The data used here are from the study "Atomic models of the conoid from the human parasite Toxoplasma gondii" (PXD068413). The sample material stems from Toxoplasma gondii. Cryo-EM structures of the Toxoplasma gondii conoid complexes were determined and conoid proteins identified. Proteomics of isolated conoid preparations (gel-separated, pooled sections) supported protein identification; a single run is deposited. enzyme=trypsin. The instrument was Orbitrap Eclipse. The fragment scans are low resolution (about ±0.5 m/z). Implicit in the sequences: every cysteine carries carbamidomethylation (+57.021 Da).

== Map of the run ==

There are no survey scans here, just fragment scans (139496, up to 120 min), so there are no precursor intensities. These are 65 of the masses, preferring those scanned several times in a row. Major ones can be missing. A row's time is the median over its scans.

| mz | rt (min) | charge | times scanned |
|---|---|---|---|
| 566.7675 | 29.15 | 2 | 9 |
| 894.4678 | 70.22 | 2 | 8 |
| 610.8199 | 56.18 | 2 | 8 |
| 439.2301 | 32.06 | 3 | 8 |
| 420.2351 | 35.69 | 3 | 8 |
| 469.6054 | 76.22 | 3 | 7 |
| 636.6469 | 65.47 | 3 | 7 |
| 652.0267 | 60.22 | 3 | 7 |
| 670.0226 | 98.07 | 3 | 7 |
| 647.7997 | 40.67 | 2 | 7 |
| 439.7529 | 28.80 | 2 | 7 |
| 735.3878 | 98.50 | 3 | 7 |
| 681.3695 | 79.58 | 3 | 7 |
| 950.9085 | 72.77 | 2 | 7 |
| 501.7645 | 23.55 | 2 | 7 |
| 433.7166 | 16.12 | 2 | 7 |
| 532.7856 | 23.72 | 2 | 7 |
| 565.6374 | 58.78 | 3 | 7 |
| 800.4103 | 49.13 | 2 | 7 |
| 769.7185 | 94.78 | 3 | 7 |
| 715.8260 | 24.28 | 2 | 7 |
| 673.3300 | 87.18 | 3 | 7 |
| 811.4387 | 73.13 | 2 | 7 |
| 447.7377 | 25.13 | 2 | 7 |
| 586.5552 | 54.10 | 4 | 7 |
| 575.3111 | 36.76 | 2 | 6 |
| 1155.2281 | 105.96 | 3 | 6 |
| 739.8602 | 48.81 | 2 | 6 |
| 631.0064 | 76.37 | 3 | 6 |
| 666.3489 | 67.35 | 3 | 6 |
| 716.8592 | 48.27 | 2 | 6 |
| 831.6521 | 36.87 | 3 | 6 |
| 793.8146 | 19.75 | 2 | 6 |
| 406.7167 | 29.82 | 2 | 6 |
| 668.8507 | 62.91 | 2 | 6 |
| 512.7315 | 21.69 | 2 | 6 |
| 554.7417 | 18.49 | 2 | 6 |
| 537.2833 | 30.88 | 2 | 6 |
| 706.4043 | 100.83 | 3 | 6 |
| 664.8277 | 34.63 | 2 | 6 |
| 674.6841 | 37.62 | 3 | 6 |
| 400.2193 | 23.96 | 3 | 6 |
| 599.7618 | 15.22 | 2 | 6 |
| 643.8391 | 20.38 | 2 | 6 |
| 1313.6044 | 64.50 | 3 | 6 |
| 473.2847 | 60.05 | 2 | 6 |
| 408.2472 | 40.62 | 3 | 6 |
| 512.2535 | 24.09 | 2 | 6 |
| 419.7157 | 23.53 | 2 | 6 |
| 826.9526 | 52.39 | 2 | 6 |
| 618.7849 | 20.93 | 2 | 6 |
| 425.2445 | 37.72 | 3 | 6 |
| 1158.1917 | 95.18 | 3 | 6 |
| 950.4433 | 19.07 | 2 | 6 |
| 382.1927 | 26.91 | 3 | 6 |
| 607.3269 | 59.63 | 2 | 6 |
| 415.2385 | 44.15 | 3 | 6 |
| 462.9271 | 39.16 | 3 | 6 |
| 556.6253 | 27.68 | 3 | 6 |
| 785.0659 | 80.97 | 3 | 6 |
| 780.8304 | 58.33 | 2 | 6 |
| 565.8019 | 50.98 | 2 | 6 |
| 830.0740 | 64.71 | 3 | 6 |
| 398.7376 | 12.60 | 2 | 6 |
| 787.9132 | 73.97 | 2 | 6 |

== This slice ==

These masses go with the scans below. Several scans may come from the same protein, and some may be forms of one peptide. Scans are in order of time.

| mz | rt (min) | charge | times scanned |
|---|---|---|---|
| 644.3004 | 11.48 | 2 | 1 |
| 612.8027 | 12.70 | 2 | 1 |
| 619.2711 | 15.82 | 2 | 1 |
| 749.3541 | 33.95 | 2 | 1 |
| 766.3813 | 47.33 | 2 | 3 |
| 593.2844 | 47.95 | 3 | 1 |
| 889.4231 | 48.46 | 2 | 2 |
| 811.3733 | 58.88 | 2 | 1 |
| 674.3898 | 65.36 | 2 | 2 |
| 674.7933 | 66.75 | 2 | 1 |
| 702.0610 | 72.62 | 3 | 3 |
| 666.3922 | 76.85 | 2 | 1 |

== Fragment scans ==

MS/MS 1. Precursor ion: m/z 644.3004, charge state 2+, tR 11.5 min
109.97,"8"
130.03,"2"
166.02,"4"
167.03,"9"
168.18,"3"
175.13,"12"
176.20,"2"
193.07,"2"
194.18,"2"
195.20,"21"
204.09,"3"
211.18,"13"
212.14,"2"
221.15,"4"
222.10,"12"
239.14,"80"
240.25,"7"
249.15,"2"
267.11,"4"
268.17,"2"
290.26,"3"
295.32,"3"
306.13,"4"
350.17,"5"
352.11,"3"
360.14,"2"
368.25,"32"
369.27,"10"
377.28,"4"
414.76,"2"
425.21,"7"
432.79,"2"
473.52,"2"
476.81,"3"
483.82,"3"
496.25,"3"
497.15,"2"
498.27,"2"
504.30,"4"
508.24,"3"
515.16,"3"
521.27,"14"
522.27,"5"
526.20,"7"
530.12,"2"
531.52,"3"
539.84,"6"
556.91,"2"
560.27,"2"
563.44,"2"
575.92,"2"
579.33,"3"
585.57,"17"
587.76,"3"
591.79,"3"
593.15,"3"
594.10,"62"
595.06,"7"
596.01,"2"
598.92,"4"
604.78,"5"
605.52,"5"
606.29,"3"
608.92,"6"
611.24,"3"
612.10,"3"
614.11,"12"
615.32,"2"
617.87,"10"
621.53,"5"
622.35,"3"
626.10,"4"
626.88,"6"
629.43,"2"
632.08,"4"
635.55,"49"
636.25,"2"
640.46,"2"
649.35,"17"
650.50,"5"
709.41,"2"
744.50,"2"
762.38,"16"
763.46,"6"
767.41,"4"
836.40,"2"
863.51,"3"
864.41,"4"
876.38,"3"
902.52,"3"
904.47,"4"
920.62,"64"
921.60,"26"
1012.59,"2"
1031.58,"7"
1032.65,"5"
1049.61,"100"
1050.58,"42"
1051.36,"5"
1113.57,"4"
Top candidate: THEGTLQGSSDR
Probability: 99%
Close rivals: none found
Fragment matches: 109.97 imm H, 175.13 y1, 211.18 a2, 221.15 b2-H2O, 222.10 b2-NH3, 239.14 b2, 290.26 y2, 350.17 b3-H2O, 360.14 y3-NH3, 368.25 b3, 369.27 b3 M+1, 377.28 y3, 425.21 b4, 498.27 a5, 508.24 b5-H2O, 521.27 y5, 522.27 y5 M+1, 526.20 b5, 594.10 y11²⁺, 635.55 prec-H2O²⁺, 649.35 y6, 650.50 y6 M+1, 762.38 y7, 763.46 y7 M+1, 767.41 b7, 863.51 y8, 902.52 y9-H2O, 920.62 y9, 921.60 y9 M+1, 1031.58 y10-H2O, 1032.65 y10-H2O M+1, 1049.61 y10, 1050.58 y10 M+1, 1113.57 b11

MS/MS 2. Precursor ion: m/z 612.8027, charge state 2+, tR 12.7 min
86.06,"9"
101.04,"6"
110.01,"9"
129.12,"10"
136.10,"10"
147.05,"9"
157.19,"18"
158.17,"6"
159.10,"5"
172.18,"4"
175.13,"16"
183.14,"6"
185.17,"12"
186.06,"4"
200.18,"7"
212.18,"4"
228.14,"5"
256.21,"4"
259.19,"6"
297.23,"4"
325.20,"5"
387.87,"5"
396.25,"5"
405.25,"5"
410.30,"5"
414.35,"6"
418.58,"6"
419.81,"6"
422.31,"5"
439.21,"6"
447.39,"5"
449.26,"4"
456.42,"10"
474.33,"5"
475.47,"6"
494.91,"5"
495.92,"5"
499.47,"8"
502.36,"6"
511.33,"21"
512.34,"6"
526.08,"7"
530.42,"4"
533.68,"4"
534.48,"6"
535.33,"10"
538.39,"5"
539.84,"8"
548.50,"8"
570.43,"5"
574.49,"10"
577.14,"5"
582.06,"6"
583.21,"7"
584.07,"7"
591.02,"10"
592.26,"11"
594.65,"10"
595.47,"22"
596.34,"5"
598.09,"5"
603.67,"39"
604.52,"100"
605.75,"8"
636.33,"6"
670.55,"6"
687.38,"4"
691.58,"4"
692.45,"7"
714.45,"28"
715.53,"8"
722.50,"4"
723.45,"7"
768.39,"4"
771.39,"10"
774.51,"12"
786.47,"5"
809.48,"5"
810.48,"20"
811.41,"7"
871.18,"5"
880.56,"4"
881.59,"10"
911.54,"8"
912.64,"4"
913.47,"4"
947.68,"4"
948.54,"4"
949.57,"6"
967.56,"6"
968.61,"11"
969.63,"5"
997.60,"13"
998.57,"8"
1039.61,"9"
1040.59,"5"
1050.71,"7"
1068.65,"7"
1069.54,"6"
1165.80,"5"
Top candidate: RAPADTSSYTR
Probability: 99%
Close rivals: none found
Fragment matches: 129.12 a1, 136.10 imm Y, 157.19 y1-H2O, 175.13 y1, 200.18 a2, 228.14 b2, 259.19 y2-NH3, 297.23 a3, 325.20 b3, 396.25 b4, 422.31 y3-NH3, 439.21 y3, 499.47 y9²⁺, 511.33 b5, 512.34 b5 M+1, 595.47 b6-NH3 or y5-H2O, 603.67 prec-H2O²⁺, 714.45 y6, 715.53 y6 M+1, 768.39 b8-H2O, 786.47 b8, 949.57 b9, 997.60 y9, 998.57 y9 M+1, 1068.65 y10, 1069.54 y10 M+1

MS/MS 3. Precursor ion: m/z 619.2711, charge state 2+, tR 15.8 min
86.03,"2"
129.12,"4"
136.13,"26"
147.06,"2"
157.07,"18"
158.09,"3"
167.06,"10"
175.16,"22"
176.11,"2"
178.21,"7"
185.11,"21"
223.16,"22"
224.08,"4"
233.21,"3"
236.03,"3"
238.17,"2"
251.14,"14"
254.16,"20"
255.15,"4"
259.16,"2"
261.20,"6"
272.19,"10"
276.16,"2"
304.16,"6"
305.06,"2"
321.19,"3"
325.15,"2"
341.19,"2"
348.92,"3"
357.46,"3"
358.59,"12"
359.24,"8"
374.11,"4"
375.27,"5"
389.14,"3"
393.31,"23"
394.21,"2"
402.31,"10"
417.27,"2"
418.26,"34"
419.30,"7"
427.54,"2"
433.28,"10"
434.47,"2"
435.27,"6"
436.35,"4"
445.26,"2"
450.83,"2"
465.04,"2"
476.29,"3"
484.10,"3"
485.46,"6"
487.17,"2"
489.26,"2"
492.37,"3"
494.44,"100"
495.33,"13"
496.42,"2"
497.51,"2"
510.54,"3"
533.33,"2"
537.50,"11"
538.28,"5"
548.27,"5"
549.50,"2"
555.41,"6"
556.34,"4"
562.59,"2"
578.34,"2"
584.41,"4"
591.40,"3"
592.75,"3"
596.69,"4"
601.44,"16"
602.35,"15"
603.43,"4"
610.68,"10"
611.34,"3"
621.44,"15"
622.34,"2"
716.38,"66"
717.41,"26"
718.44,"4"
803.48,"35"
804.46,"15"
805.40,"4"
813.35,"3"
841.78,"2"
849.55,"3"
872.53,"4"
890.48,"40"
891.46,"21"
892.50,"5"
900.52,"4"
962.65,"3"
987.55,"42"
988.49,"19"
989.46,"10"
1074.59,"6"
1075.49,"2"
Top candidate: YSPSSPADEER
Probability: 99%
Close rivals: none found
Fragment matches: 175.16 y1, 223.16 a2, 233.21 b2-H2O, 251.14 b2, 304.16 y2, 393.31 y7-H2O²⁺, 402.31 y7²⁺, 417.27 b4-H2O, 433.28 y3, 434.47 y3 M+1, 435.27 b4, 494.44 y9²⁺, 548.27 y4, 716.38 y6, 717.41 y6 M+1, 803.48 y7, 804.46 y7 M+1, 805.40 b8, 872.53 y8-H2O, 890.48 y8, 891.46 y8 M+1, 987.55 y9, 988.49 y9 M+1, 1074.59 y10, 1075.49 y10 M+1

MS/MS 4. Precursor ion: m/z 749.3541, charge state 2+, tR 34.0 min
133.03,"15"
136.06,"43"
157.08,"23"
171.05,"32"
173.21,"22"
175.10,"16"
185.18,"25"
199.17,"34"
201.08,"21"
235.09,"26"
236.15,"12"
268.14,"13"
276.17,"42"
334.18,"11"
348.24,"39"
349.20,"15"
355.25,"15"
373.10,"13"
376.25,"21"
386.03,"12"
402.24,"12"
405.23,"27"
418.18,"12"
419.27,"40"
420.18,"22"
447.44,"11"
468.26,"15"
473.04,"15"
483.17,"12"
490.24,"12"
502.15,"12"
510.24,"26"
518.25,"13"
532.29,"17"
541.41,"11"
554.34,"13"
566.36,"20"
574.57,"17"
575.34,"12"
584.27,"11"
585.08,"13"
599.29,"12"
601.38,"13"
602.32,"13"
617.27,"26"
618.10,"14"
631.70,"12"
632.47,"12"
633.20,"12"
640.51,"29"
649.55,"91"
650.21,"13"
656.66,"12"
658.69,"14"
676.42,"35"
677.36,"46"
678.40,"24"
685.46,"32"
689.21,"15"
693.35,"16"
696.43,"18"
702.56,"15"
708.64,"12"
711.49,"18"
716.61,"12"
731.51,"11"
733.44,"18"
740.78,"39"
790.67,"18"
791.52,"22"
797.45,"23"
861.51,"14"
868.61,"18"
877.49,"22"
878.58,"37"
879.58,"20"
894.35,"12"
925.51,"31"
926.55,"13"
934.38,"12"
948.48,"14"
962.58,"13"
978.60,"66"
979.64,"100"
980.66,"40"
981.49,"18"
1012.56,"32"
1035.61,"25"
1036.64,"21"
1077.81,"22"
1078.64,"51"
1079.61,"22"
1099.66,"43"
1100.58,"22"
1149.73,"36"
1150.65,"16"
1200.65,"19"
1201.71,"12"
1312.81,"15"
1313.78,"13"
Top candidate: LSPTSSGATWTSM(ox)R
Probability: 99%
Close rivals: none found
Fragment matches: 173.21 a2, 175.10 y1, 201.08 b2, 468.26 b5-H2O, 510.24 y4, 649.55 y12²⁺, 696.43 y5, 740.78 prec-H2O²⁺, 797.45 y6, 868.61 y7, 925.51 y8, 926.55 y8 M+1, 1012.56 y9, 1099.66 y10, 1100.58 y10 M+1, 1200.65 y11, 1201.71 y11 M+1

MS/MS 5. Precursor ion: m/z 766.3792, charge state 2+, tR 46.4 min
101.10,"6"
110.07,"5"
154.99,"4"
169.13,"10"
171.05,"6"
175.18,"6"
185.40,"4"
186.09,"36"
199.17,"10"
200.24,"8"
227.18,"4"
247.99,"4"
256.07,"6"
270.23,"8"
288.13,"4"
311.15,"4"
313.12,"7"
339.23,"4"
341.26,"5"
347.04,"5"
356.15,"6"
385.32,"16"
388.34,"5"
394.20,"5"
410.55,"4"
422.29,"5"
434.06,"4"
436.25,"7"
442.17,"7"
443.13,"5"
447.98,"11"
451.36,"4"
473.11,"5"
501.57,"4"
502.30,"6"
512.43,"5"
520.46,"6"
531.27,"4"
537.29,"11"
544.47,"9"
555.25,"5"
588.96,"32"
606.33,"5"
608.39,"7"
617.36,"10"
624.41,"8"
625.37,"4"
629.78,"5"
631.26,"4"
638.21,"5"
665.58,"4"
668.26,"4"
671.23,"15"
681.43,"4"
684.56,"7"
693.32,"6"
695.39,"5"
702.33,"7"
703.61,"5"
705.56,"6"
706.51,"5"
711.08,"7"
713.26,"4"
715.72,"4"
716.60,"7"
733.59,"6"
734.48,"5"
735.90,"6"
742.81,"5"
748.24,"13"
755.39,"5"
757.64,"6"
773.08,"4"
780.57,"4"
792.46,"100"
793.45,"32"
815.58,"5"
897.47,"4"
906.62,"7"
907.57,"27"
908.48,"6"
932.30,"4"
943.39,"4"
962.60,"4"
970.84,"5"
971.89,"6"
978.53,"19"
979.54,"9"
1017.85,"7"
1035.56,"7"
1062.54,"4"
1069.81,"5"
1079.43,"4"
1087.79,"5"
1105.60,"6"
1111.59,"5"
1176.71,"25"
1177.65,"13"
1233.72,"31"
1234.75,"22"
Top candidate: ANIGPTADPASTGFGR
Probability: 99%
Close rivals: none found
Fragment matches: 169.13 b2-NH3, 175.18 y1, 186.09 b2, 339.23 b4-NH3, 356.15 b4, 537.29 y5 or b6-NH3, 588.96 y12²⁺, 606.33 y6-H2O, 608.39 b7-NH3, 617.36 y13²⁺, 624.41 y6, 695.39 y7, 792.46 y8, 793.45 y8 M+1, 907.57 y9, 978.53 y10, 979.54 y10 M+1, 1062.54 y11-NH3, 1176.71 y12, 1177.65 y12 M+1, 1233.72 y13, 1234.75 y13 M+1

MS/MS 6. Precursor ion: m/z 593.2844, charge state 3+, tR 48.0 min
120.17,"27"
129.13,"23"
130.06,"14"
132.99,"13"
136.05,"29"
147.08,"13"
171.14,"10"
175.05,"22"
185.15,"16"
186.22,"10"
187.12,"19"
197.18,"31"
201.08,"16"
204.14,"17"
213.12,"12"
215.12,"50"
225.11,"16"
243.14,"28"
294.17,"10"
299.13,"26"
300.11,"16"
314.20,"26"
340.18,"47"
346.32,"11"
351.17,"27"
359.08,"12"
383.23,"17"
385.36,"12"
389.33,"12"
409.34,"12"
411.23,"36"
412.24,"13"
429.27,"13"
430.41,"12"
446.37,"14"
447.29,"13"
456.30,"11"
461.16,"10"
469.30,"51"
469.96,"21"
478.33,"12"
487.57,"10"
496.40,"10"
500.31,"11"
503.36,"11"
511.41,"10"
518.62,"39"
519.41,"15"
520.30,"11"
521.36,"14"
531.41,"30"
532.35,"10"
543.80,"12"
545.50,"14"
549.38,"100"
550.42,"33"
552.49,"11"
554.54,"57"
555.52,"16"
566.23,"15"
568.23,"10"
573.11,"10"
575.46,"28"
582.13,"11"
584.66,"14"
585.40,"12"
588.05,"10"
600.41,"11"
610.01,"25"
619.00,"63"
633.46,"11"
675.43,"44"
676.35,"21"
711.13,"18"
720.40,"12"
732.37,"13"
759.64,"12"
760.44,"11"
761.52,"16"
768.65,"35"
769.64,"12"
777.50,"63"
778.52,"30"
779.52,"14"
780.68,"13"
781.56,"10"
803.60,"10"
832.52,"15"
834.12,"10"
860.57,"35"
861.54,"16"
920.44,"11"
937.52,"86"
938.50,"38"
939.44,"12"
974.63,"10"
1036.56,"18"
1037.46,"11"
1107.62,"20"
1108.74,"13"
Top candidate: ELDALEAVCGSDASGKR
Probability: 99%
Close rivals: none found
Fragment matches: 175.05 y1, 215.12 a2, 243.14 b2, 389.33 y8²⁺, 411.23 b4-H2O, 412.24 b4-H2O M+1, 429.27 b4, 469.30 y9²⁺, 518.62 y5 or y10²⁺, 554.54 y11²⁺, 619.00 y12²⁺, 633.46 y6, 675.43 y13²⁺, 711.13 y14²⁺, 720.40 y7, 768.65 y15²⁺, 777.50 y8, 778.52 y8 M+1, 937.52 y9, 938.50 y9 M+1, 1036.56 y10, 1037.46 y10 M+1, 1107.62 y11, 1108.74 y11 M+1

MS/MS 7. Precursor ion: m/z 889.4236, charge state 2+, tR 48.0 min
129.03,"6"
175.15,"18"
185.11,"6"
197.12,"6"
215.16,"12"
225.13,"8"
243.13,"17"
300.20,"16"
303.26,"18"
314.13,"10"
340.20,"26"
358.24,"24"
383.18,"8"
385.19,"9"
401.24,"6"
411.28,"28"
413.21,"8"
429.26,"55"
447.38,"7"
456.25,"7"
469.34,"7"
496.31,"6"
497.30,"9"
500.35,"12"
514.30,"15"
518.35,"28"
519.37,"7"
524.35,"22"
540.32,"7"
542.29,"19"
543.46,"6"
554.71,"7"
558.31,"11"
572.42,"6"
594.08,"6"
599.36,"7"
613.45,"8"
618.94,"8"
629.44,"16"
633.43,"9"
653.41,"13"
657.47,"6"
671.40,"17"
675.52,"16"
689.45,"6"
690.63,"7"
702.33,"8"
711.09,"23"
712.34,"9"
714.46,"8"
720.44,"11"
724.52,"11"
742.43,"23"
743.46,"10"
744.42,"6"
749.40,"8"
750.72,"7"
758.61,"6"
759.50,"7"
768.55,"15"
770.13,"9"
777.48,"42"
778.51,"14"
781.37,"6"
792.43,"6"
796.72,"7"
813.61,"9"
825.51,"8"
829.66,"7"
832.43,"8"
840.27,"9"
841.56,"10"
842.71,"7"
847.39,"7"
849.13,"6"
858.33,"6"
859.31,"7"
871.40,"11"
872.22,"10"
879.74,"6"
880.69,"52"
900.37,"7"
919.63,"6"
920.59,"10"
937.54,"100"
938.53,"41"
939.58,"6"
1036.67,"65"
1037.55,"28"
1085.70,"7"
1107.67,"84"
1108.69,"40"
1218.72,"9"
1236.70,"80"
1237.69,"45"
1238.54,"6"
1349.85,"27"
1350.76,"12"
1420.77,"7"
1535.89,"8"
The same neutral mass as scan 6, at another charge and at about the same time. Recurring here: that scan's y9, y9²⁺, y10, y11, y12²⁺, y13²⁺, y14²⁺ and y15²⁺.
Top candidate: ELDALEAVCGSDASGKR
Probability: 99%
Close rivals: none found
Fragment matches: 175.15 y1, 215.16 a2, 225.13 b2-H2O, 243.13 b2, 303.26 y2, 340.20 b3-H2O, 358.24 b3, 401.24 a4, 411.28 b4-H2O, 429.26 b4, 447.38 y4, 469.34 y9²⁺, 500.35 y5-H2O, 514.30 a5, 518.35 y5, 519.37 y5 M+1, 524.35 b5-H2O, 542.29 b5, 543.46 b5 M+1, 618.94 y12²⁺, 633.43 y6, 653.41 b6-H2O, 671.40 b6, 675.52 y13²⁺, 711.09 y14²⁺, 714.46 a7, 720.44 y7, 724.52 b7-H2O, 742.43 b7, 743.46 b7 M+1, 768.55 y15²⁺, 777.48 y8, 778.51 y8 M+1, 841.56 b8, 842.71 b8 M+1, 880.69 prec-H2O²⁺, 937.54 y9, 938.53 y9 M+1, 1036.67 y10, 1037.55 y10 M+1, 1107.67 y11, 1108.69 y11 M+1, 1218.72 y12-H2O, 1236.70 y12, 1237.69 y12 M+1, 1349.85 y13, 1350.76 y13 M+1, 1420.77 y14, 1535.89 y15

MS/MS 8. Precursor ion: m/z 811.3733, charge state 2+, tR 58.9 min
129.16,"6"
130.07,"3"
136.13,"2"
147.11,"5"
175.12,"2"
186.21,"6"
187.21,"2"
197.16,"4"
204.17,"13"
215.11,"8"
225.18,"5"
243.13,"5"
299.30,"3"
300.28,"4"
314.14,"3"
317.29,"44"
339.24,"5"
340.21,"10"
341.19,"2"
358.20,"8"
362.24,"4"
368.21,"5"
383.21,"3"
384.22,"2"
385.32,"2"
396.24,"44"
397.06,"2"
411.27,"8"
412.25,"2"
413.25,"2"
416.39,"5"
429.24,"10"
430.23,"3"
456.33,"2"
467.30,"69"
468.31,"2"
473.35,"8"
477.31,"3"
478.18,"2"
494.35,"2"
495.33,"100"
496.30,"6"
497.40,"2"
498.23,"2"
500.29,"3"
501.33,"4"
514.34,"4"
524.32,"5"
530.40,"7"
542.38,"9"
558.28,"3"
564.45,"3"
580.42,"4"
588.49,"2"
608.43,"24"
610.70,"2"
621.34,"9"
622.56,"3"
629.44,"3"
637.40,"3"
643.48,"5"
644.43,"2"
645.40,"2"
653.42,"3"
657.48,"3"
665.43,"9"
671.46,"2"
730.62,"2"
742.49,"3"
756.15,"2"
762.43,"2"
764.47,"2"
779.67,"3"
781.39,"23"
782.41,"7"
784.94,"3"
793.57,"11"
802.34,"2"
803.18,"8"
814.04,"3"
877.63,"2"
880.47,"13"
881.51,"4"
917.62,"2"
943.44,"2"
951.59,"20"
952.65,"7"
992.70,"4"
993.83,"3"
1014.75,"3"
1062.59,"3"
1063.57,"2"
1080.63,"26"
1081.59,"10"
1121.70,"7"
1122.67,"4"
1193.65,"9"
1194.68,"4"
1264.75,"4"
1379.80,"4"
Against scan 6, this peptide measures about 156.10 Da lighter. Recurring here: scan 6's b2 and b4. Shifted by that mass: scan 6's y6 to 477.31 (y5 here), y7 to 564.45 (y6 here), y8 to 621.34 (y7 here), y9 to 781.39 (y8 here), y10 to 880.47 (y9 here).
Top candidate: ELDALEAVCGSDASGK
Probability: 99%
Close rivals: none found
Fragment matches: 129.16 y1-H2O, 147.11 y1, 186.21 y2-H2O, 204.17 y2, 215.11 a2, 225.18 b2-H2O, 243.13 b2, 340.21 b3-H2O, 358.20 b3, 362.24 y4, 411.27 b4-H2O, 429.24 b4, 430.23 b4 M+1, 467.30 y10-H2O²⁺, 477.31 y5, 514.34 a5, 524.32 b5-H2O, 542.38 b5, 564.45 y6, 621.34 y7, 643.48 a6, 653.42 b6-H2O, 671.46 b6, 742.49 b7, 781.39 y8, 782.41 y8 M+1, 880.47 y9, 881.51 y9 M+1, 951.59 y10, 952.65 y10 M+1, 1062.59 y11-H2O, 1080.63 y11, 1081.59 y11 M+1, 1193.65 y12, 1194.68 y12 M+1, 1264.75 y13

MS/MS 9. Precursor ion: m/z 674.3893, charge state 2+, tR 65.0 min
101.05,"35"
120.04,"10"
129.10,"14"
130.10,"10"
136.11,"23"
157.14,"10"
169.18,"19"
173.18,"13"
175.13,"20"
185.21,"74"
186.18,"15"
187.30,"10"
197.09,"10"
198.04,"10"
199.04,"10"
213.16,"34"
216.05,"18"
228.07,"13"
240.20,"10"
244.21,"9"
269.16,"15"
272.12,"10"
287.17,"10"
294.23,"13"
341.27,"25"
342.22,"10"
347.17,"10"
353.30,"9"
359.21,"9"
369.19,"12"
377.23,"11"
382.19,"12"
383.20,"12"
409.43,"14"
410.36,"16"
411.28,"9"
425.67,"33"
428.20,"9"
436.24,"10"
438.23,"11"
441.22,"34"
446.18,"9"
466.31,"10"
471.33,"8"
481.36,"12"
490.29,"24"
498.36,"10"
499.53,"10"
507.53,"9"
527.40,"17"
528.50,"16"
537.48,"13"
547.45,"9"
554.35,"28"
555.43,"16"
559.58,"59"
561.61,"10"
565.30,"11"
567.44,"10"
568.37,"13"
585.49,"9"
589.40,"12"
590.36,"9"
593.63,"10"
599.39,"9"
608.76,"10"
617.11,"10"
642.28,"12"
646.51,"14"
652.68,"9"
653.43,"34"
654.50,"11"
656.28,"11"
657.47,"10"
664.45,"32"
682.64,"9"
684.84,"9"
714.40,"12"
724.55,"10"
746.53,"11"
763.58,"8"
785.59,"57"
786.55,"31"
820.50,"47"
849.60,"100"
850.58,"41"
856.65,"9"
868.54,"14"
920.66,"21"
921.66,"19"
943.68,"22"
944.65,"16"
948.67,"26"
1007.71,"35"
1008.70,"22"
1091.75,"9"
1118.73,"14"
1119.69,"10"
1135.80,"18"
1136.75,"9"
Top candidate: LVQSAPVVLFM(ox)K
Probability: 99%
Close rivals: none found
Fragment matches: 120.04 imm F, 185.21 a2, 213.16 b2, 294.23 y2, 341.27 b3, 410.36 b4-H2O, 425.67 y7²⁺, 428.20 b4, 441.22 y3, 471.33 a5, 481.36 b5-H2O, 554.35 y4, 568.37 y10²⁺ or a6, 653.43 y5, 654.50 y5 M+1, 849.60 y7, 850.58 y7 M+1, 920.66 y8, 1007.71 y9, 1008.70 y9 M+1, 1135.80 y10, 1136.75 y10 M+1

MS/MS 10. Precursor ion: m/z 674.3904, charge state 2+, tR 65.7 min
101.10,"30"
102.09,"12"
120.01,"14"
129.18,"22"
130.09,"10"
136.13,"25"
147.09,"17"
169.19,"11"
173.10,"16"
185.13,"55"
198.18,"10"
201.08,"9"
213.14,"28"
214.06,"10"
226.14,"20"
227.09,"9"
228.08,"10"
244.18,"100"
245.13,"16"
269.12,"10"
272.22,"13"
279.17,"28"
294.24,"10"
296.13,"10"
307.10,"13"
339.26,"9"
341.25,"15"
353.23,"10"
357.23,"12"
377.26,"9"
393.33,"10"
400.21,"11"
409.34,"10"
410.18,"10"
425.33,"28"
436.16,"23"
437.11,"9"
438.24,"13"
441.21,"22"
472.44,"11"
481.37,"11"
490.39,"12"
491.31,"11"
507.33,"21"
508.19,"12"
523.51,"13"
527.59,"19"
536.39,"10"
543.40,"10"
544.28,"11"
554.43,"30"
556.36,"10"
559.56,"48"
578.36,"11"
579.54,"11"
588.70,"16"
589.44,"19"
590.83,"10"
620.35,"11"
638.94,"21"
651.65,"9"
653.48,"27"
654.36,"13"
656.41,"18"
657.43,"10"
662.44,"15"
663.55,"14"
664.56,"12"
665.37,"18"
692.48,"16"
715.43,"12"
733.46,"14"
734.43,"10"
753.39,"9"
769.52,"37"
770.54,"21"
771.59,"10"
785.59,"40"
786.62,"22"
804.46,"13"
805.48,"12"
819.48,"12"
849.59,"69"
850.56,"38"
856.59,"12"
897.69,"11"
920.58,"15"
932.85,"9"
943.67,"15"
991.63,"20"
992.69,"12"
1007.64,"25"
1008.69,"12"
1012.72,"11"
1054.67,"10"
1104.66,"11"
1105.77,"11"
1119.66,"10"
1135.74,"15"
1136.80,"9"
Same precursor as scan 9. Recurring here: scan 9's y3, y4, y5, y7, y7²⁺, y8, y9 and y10.
Top candidate: LVQSAPVVLFM(ox)K
Probability: 99%
Close rivals: none found
Fragment matches: 129.18 y1-H2O, 147.09 y1, 185.13 a2, 213.14 b2, 294.24 y2, 341.25 b3, 425.33 y7²⁺, 441.21 y3, 481.37 b5-H2O, 536.39 y4-H2O, 554.43 y4, 559.56 y10-H2O²⁺, 578.36 b6-H2O, 653.48 y5, 654.36 y5 M+1, 665.37 prec-H2O²⁺, 849.59 y7, 850.56 y7 M+1, 920.58 y8, 1007.64 y9, 1008.69 y9 M+1, 1054.67 b10, 1135.74 y10, 1136.80 y10 M+1

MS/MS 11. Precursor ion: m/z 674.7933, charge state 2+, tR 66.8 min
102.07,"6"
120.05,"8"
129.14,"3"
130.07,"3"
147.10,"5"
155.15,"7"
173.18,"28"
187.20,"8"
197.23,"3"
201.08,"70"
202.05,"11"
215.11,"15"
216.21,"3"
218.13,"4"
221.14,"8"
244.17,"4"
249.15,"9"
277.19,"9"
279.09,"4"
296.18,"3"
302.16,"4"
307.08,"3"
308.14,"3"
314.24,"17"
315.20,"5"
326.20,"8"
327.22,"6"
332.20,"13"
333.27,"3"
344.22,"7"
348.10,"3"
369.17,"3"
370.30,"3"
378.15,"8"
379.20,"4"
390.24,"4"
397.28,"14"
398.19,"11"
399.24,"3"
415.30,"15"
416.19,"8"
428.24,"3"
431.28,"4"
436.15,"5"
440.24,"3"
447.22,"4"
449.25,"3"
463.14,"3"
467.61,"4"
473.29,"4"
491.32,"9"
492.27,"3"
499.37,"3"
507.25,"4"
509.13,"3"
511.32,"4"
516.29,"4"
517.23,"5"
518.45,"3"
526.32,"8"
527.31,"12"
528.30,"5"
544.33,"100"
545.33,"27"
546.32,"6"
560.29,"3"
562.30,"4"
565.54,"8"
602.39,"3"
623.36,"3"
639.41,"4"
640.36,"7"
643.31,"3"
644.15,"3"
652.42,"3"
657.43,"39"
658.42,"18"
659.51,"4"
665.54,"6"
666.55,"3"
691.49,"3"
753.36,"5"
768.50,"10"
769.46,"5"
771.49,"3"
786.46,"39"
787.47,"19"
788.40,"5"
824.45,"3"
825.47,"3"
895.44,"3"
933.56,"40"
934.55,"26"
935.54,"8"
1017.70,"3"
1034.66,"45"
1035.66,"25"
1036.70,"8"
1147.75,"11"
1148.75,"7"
Top candidate: EANTM(ox)SQASHEK
Probability: 40%
Close rivals: EANTSM(ox)QASHEK (confidence 35%); something else (confidence 25%)
The order of two neighbouring residues is in doubt.
Fragment matches for the leading candidate: 102.07 a1, 147.10 y1, 173.18 a2, 201.08 b2, 768.50 y7-H2O, 786.46 y7, 787.47 y7 M+1, 933.56 y8, 934.55 y8 M+1, 1034.66 y9, 1035.66 y9 M+1

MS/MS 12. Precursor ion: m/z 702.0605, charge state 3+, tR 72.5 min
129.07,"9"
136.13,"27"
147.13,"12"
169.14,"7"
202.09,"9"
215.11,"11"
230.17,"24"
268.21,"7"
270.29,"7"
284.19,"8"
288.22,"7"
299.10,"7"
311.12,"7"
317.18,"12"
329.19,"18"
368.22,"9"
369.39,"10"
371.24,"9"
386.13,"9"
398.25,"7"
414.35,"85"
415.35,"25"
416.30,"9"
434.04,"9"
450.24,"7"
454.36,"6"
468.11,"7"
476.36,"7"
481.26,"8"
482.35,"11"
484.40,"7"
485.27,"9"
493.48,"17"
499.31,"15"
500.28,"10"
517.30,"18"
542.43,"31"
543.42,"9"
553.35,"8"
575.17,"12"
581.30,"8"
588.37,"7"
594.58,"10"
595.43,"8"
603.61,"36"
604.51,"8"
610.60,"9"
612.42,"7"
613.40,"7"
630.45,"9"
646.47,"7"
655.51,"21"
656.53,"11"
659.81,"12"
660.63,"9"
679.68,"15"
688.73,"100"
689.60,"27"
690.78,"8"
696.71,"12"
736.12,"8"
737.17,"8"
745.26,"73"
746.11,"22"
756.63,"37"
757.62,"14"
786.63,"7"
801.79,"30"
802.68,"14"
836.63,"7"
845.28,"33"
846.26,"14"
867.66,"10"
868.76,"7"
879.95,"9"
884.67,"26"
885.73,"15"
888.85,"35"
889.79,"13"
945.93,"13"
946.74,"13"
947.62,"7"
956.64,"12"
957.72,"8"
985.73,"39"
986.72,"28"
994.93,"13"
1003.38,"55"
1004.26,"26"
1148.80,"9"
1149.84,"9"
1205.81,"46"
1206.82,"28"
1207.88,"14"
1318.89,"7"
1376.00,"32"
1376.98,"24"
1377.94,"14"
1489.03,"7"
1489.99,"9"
Top candidate: unassigned

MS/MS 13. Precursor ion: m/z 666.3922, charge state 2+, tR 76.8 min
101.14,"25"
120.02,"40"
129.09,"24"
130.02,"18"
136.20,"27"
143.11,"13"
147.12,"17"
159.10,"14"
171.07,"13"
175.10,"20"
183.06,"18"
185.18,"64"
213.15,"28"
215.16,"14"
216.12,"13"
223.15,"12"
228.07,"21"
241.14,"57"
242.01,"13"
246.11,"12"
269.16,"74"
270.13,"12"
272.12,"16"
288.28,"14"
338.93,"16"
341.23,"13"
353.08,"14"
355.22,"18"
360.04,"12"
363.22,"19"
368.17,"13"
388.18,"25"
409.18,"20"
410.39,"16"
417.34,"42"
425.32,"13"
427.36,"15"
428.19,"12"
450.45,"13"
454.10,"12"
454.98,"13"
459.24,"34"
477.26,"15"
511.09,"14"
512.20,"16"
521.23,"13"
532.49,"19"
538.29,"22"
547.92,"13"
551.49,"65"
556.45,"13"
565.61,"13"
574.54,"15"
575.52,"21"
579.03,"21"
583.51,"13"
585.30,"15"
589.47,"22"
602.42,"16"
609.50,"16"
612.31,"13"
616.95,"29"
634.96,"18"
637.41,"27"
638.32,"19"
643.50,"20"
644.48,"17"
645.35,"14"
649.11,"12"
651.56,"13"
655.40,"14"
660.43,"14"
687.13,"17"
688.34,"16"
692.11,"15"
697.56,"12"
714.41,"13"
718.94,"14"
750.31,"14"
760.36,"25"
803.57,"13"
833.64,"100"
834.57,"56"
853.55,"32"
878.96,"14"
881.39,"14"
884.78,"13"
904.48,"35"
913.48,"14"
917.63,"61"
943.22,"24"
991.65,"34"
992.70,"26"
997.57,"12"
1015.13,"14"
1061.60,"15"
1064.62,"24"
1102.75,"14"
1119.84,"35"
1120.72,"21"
Relative to scan 9, this peptide measures about 15.99 Da lighter. Shared peaks include scan 9's b2 and b3. Moved by the same mass, divided by the ion's charge: scan 9's y3 to 425.32, y4 to 538.29, y5 to 637.41, y7 to 833.64, y7²⁺ to 417.34.
Top candidate: LVQSAPVVLFMK
Probability: 99%
Close rivals: none found
Fragment matches: 120.02 imm F, 129.09 y1-H2O, 147.12 y1, 185.18 a2, 213.15 b2, 341.23 b3, 417.34 y7²⁺, 425.32 y3, 538.29 y4, 637.41 y5, 833.64 y7, 834.57 y7 M+1, 904.48 y8, 991.65 y9, 992.70 y9 M+1, 1119.84 y10, 1120.72 y10 M+1

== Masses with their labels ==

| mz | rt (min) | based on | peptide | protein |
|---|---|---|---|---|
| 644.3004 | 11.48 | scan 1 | THEGTLQGSSDR | Glutaredoxin domain-containing protein (S8G0B0) |
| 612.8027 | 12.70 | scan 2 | RAPADTSSYTR | Glutaredoxin domain-containing protein (S8G0B0) |
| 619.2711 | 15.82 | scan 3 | YSPSSPADEER | Integral membrane protein, putative (A0A125YMH5) |
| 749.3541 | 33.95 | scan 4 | LSPTSSGATWTSM(ox)R | Glutaredoxin domain-containing protein (S8G0B0) |
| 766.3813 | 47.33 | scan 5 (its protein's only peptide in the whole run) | ANIGPTADPASTGFGR | Uncharacterized protein (S8GD01) (rests on one peptide) |
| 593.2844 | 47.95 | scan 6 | ELDALEAVCGSDASGKR | Integral membrane protein, putative (A0A125YMH5) |
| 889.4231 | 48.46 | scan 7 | ELDALEAVCGSDASGKR | Integral membrane protein, putative (A0A125YMH5) |
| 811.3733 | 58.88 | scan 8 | ELDALEAVCGSDASGK | Integral membrane protein, putative (A0A125YMH5) |
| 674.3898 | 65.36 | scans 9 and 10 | LVQSAPVVLFM(ox)K | Glutaredoxin domain-containing protein (S8G0B0) |
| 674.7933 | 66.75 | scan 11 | EANTM(ox)SQASHEK (only a guess) | - |
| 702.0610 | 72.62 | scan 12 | not assigned | - |
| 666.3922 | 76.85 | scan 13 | LVQSAPVVLFMK | Glutaredoxin domain-containing protein (S8G0B0) |

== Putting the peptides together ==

- Scans 1, 2, 4, 9, 10 and 13: 4 peptides of Glutaredoxin domain-containing protein (TGME49_247580, S8G0B0). These scans cover residues 64-74, 76-89, 156-167 and 186-197 of its 312 residues.
- Scans 3, 6, 7 and 8: 3 peptides of Integral membrane protein, putative (TGME49_310870, A0A125YMH5). These scans cover residues 59-75 and 145-155 of its 201 residues.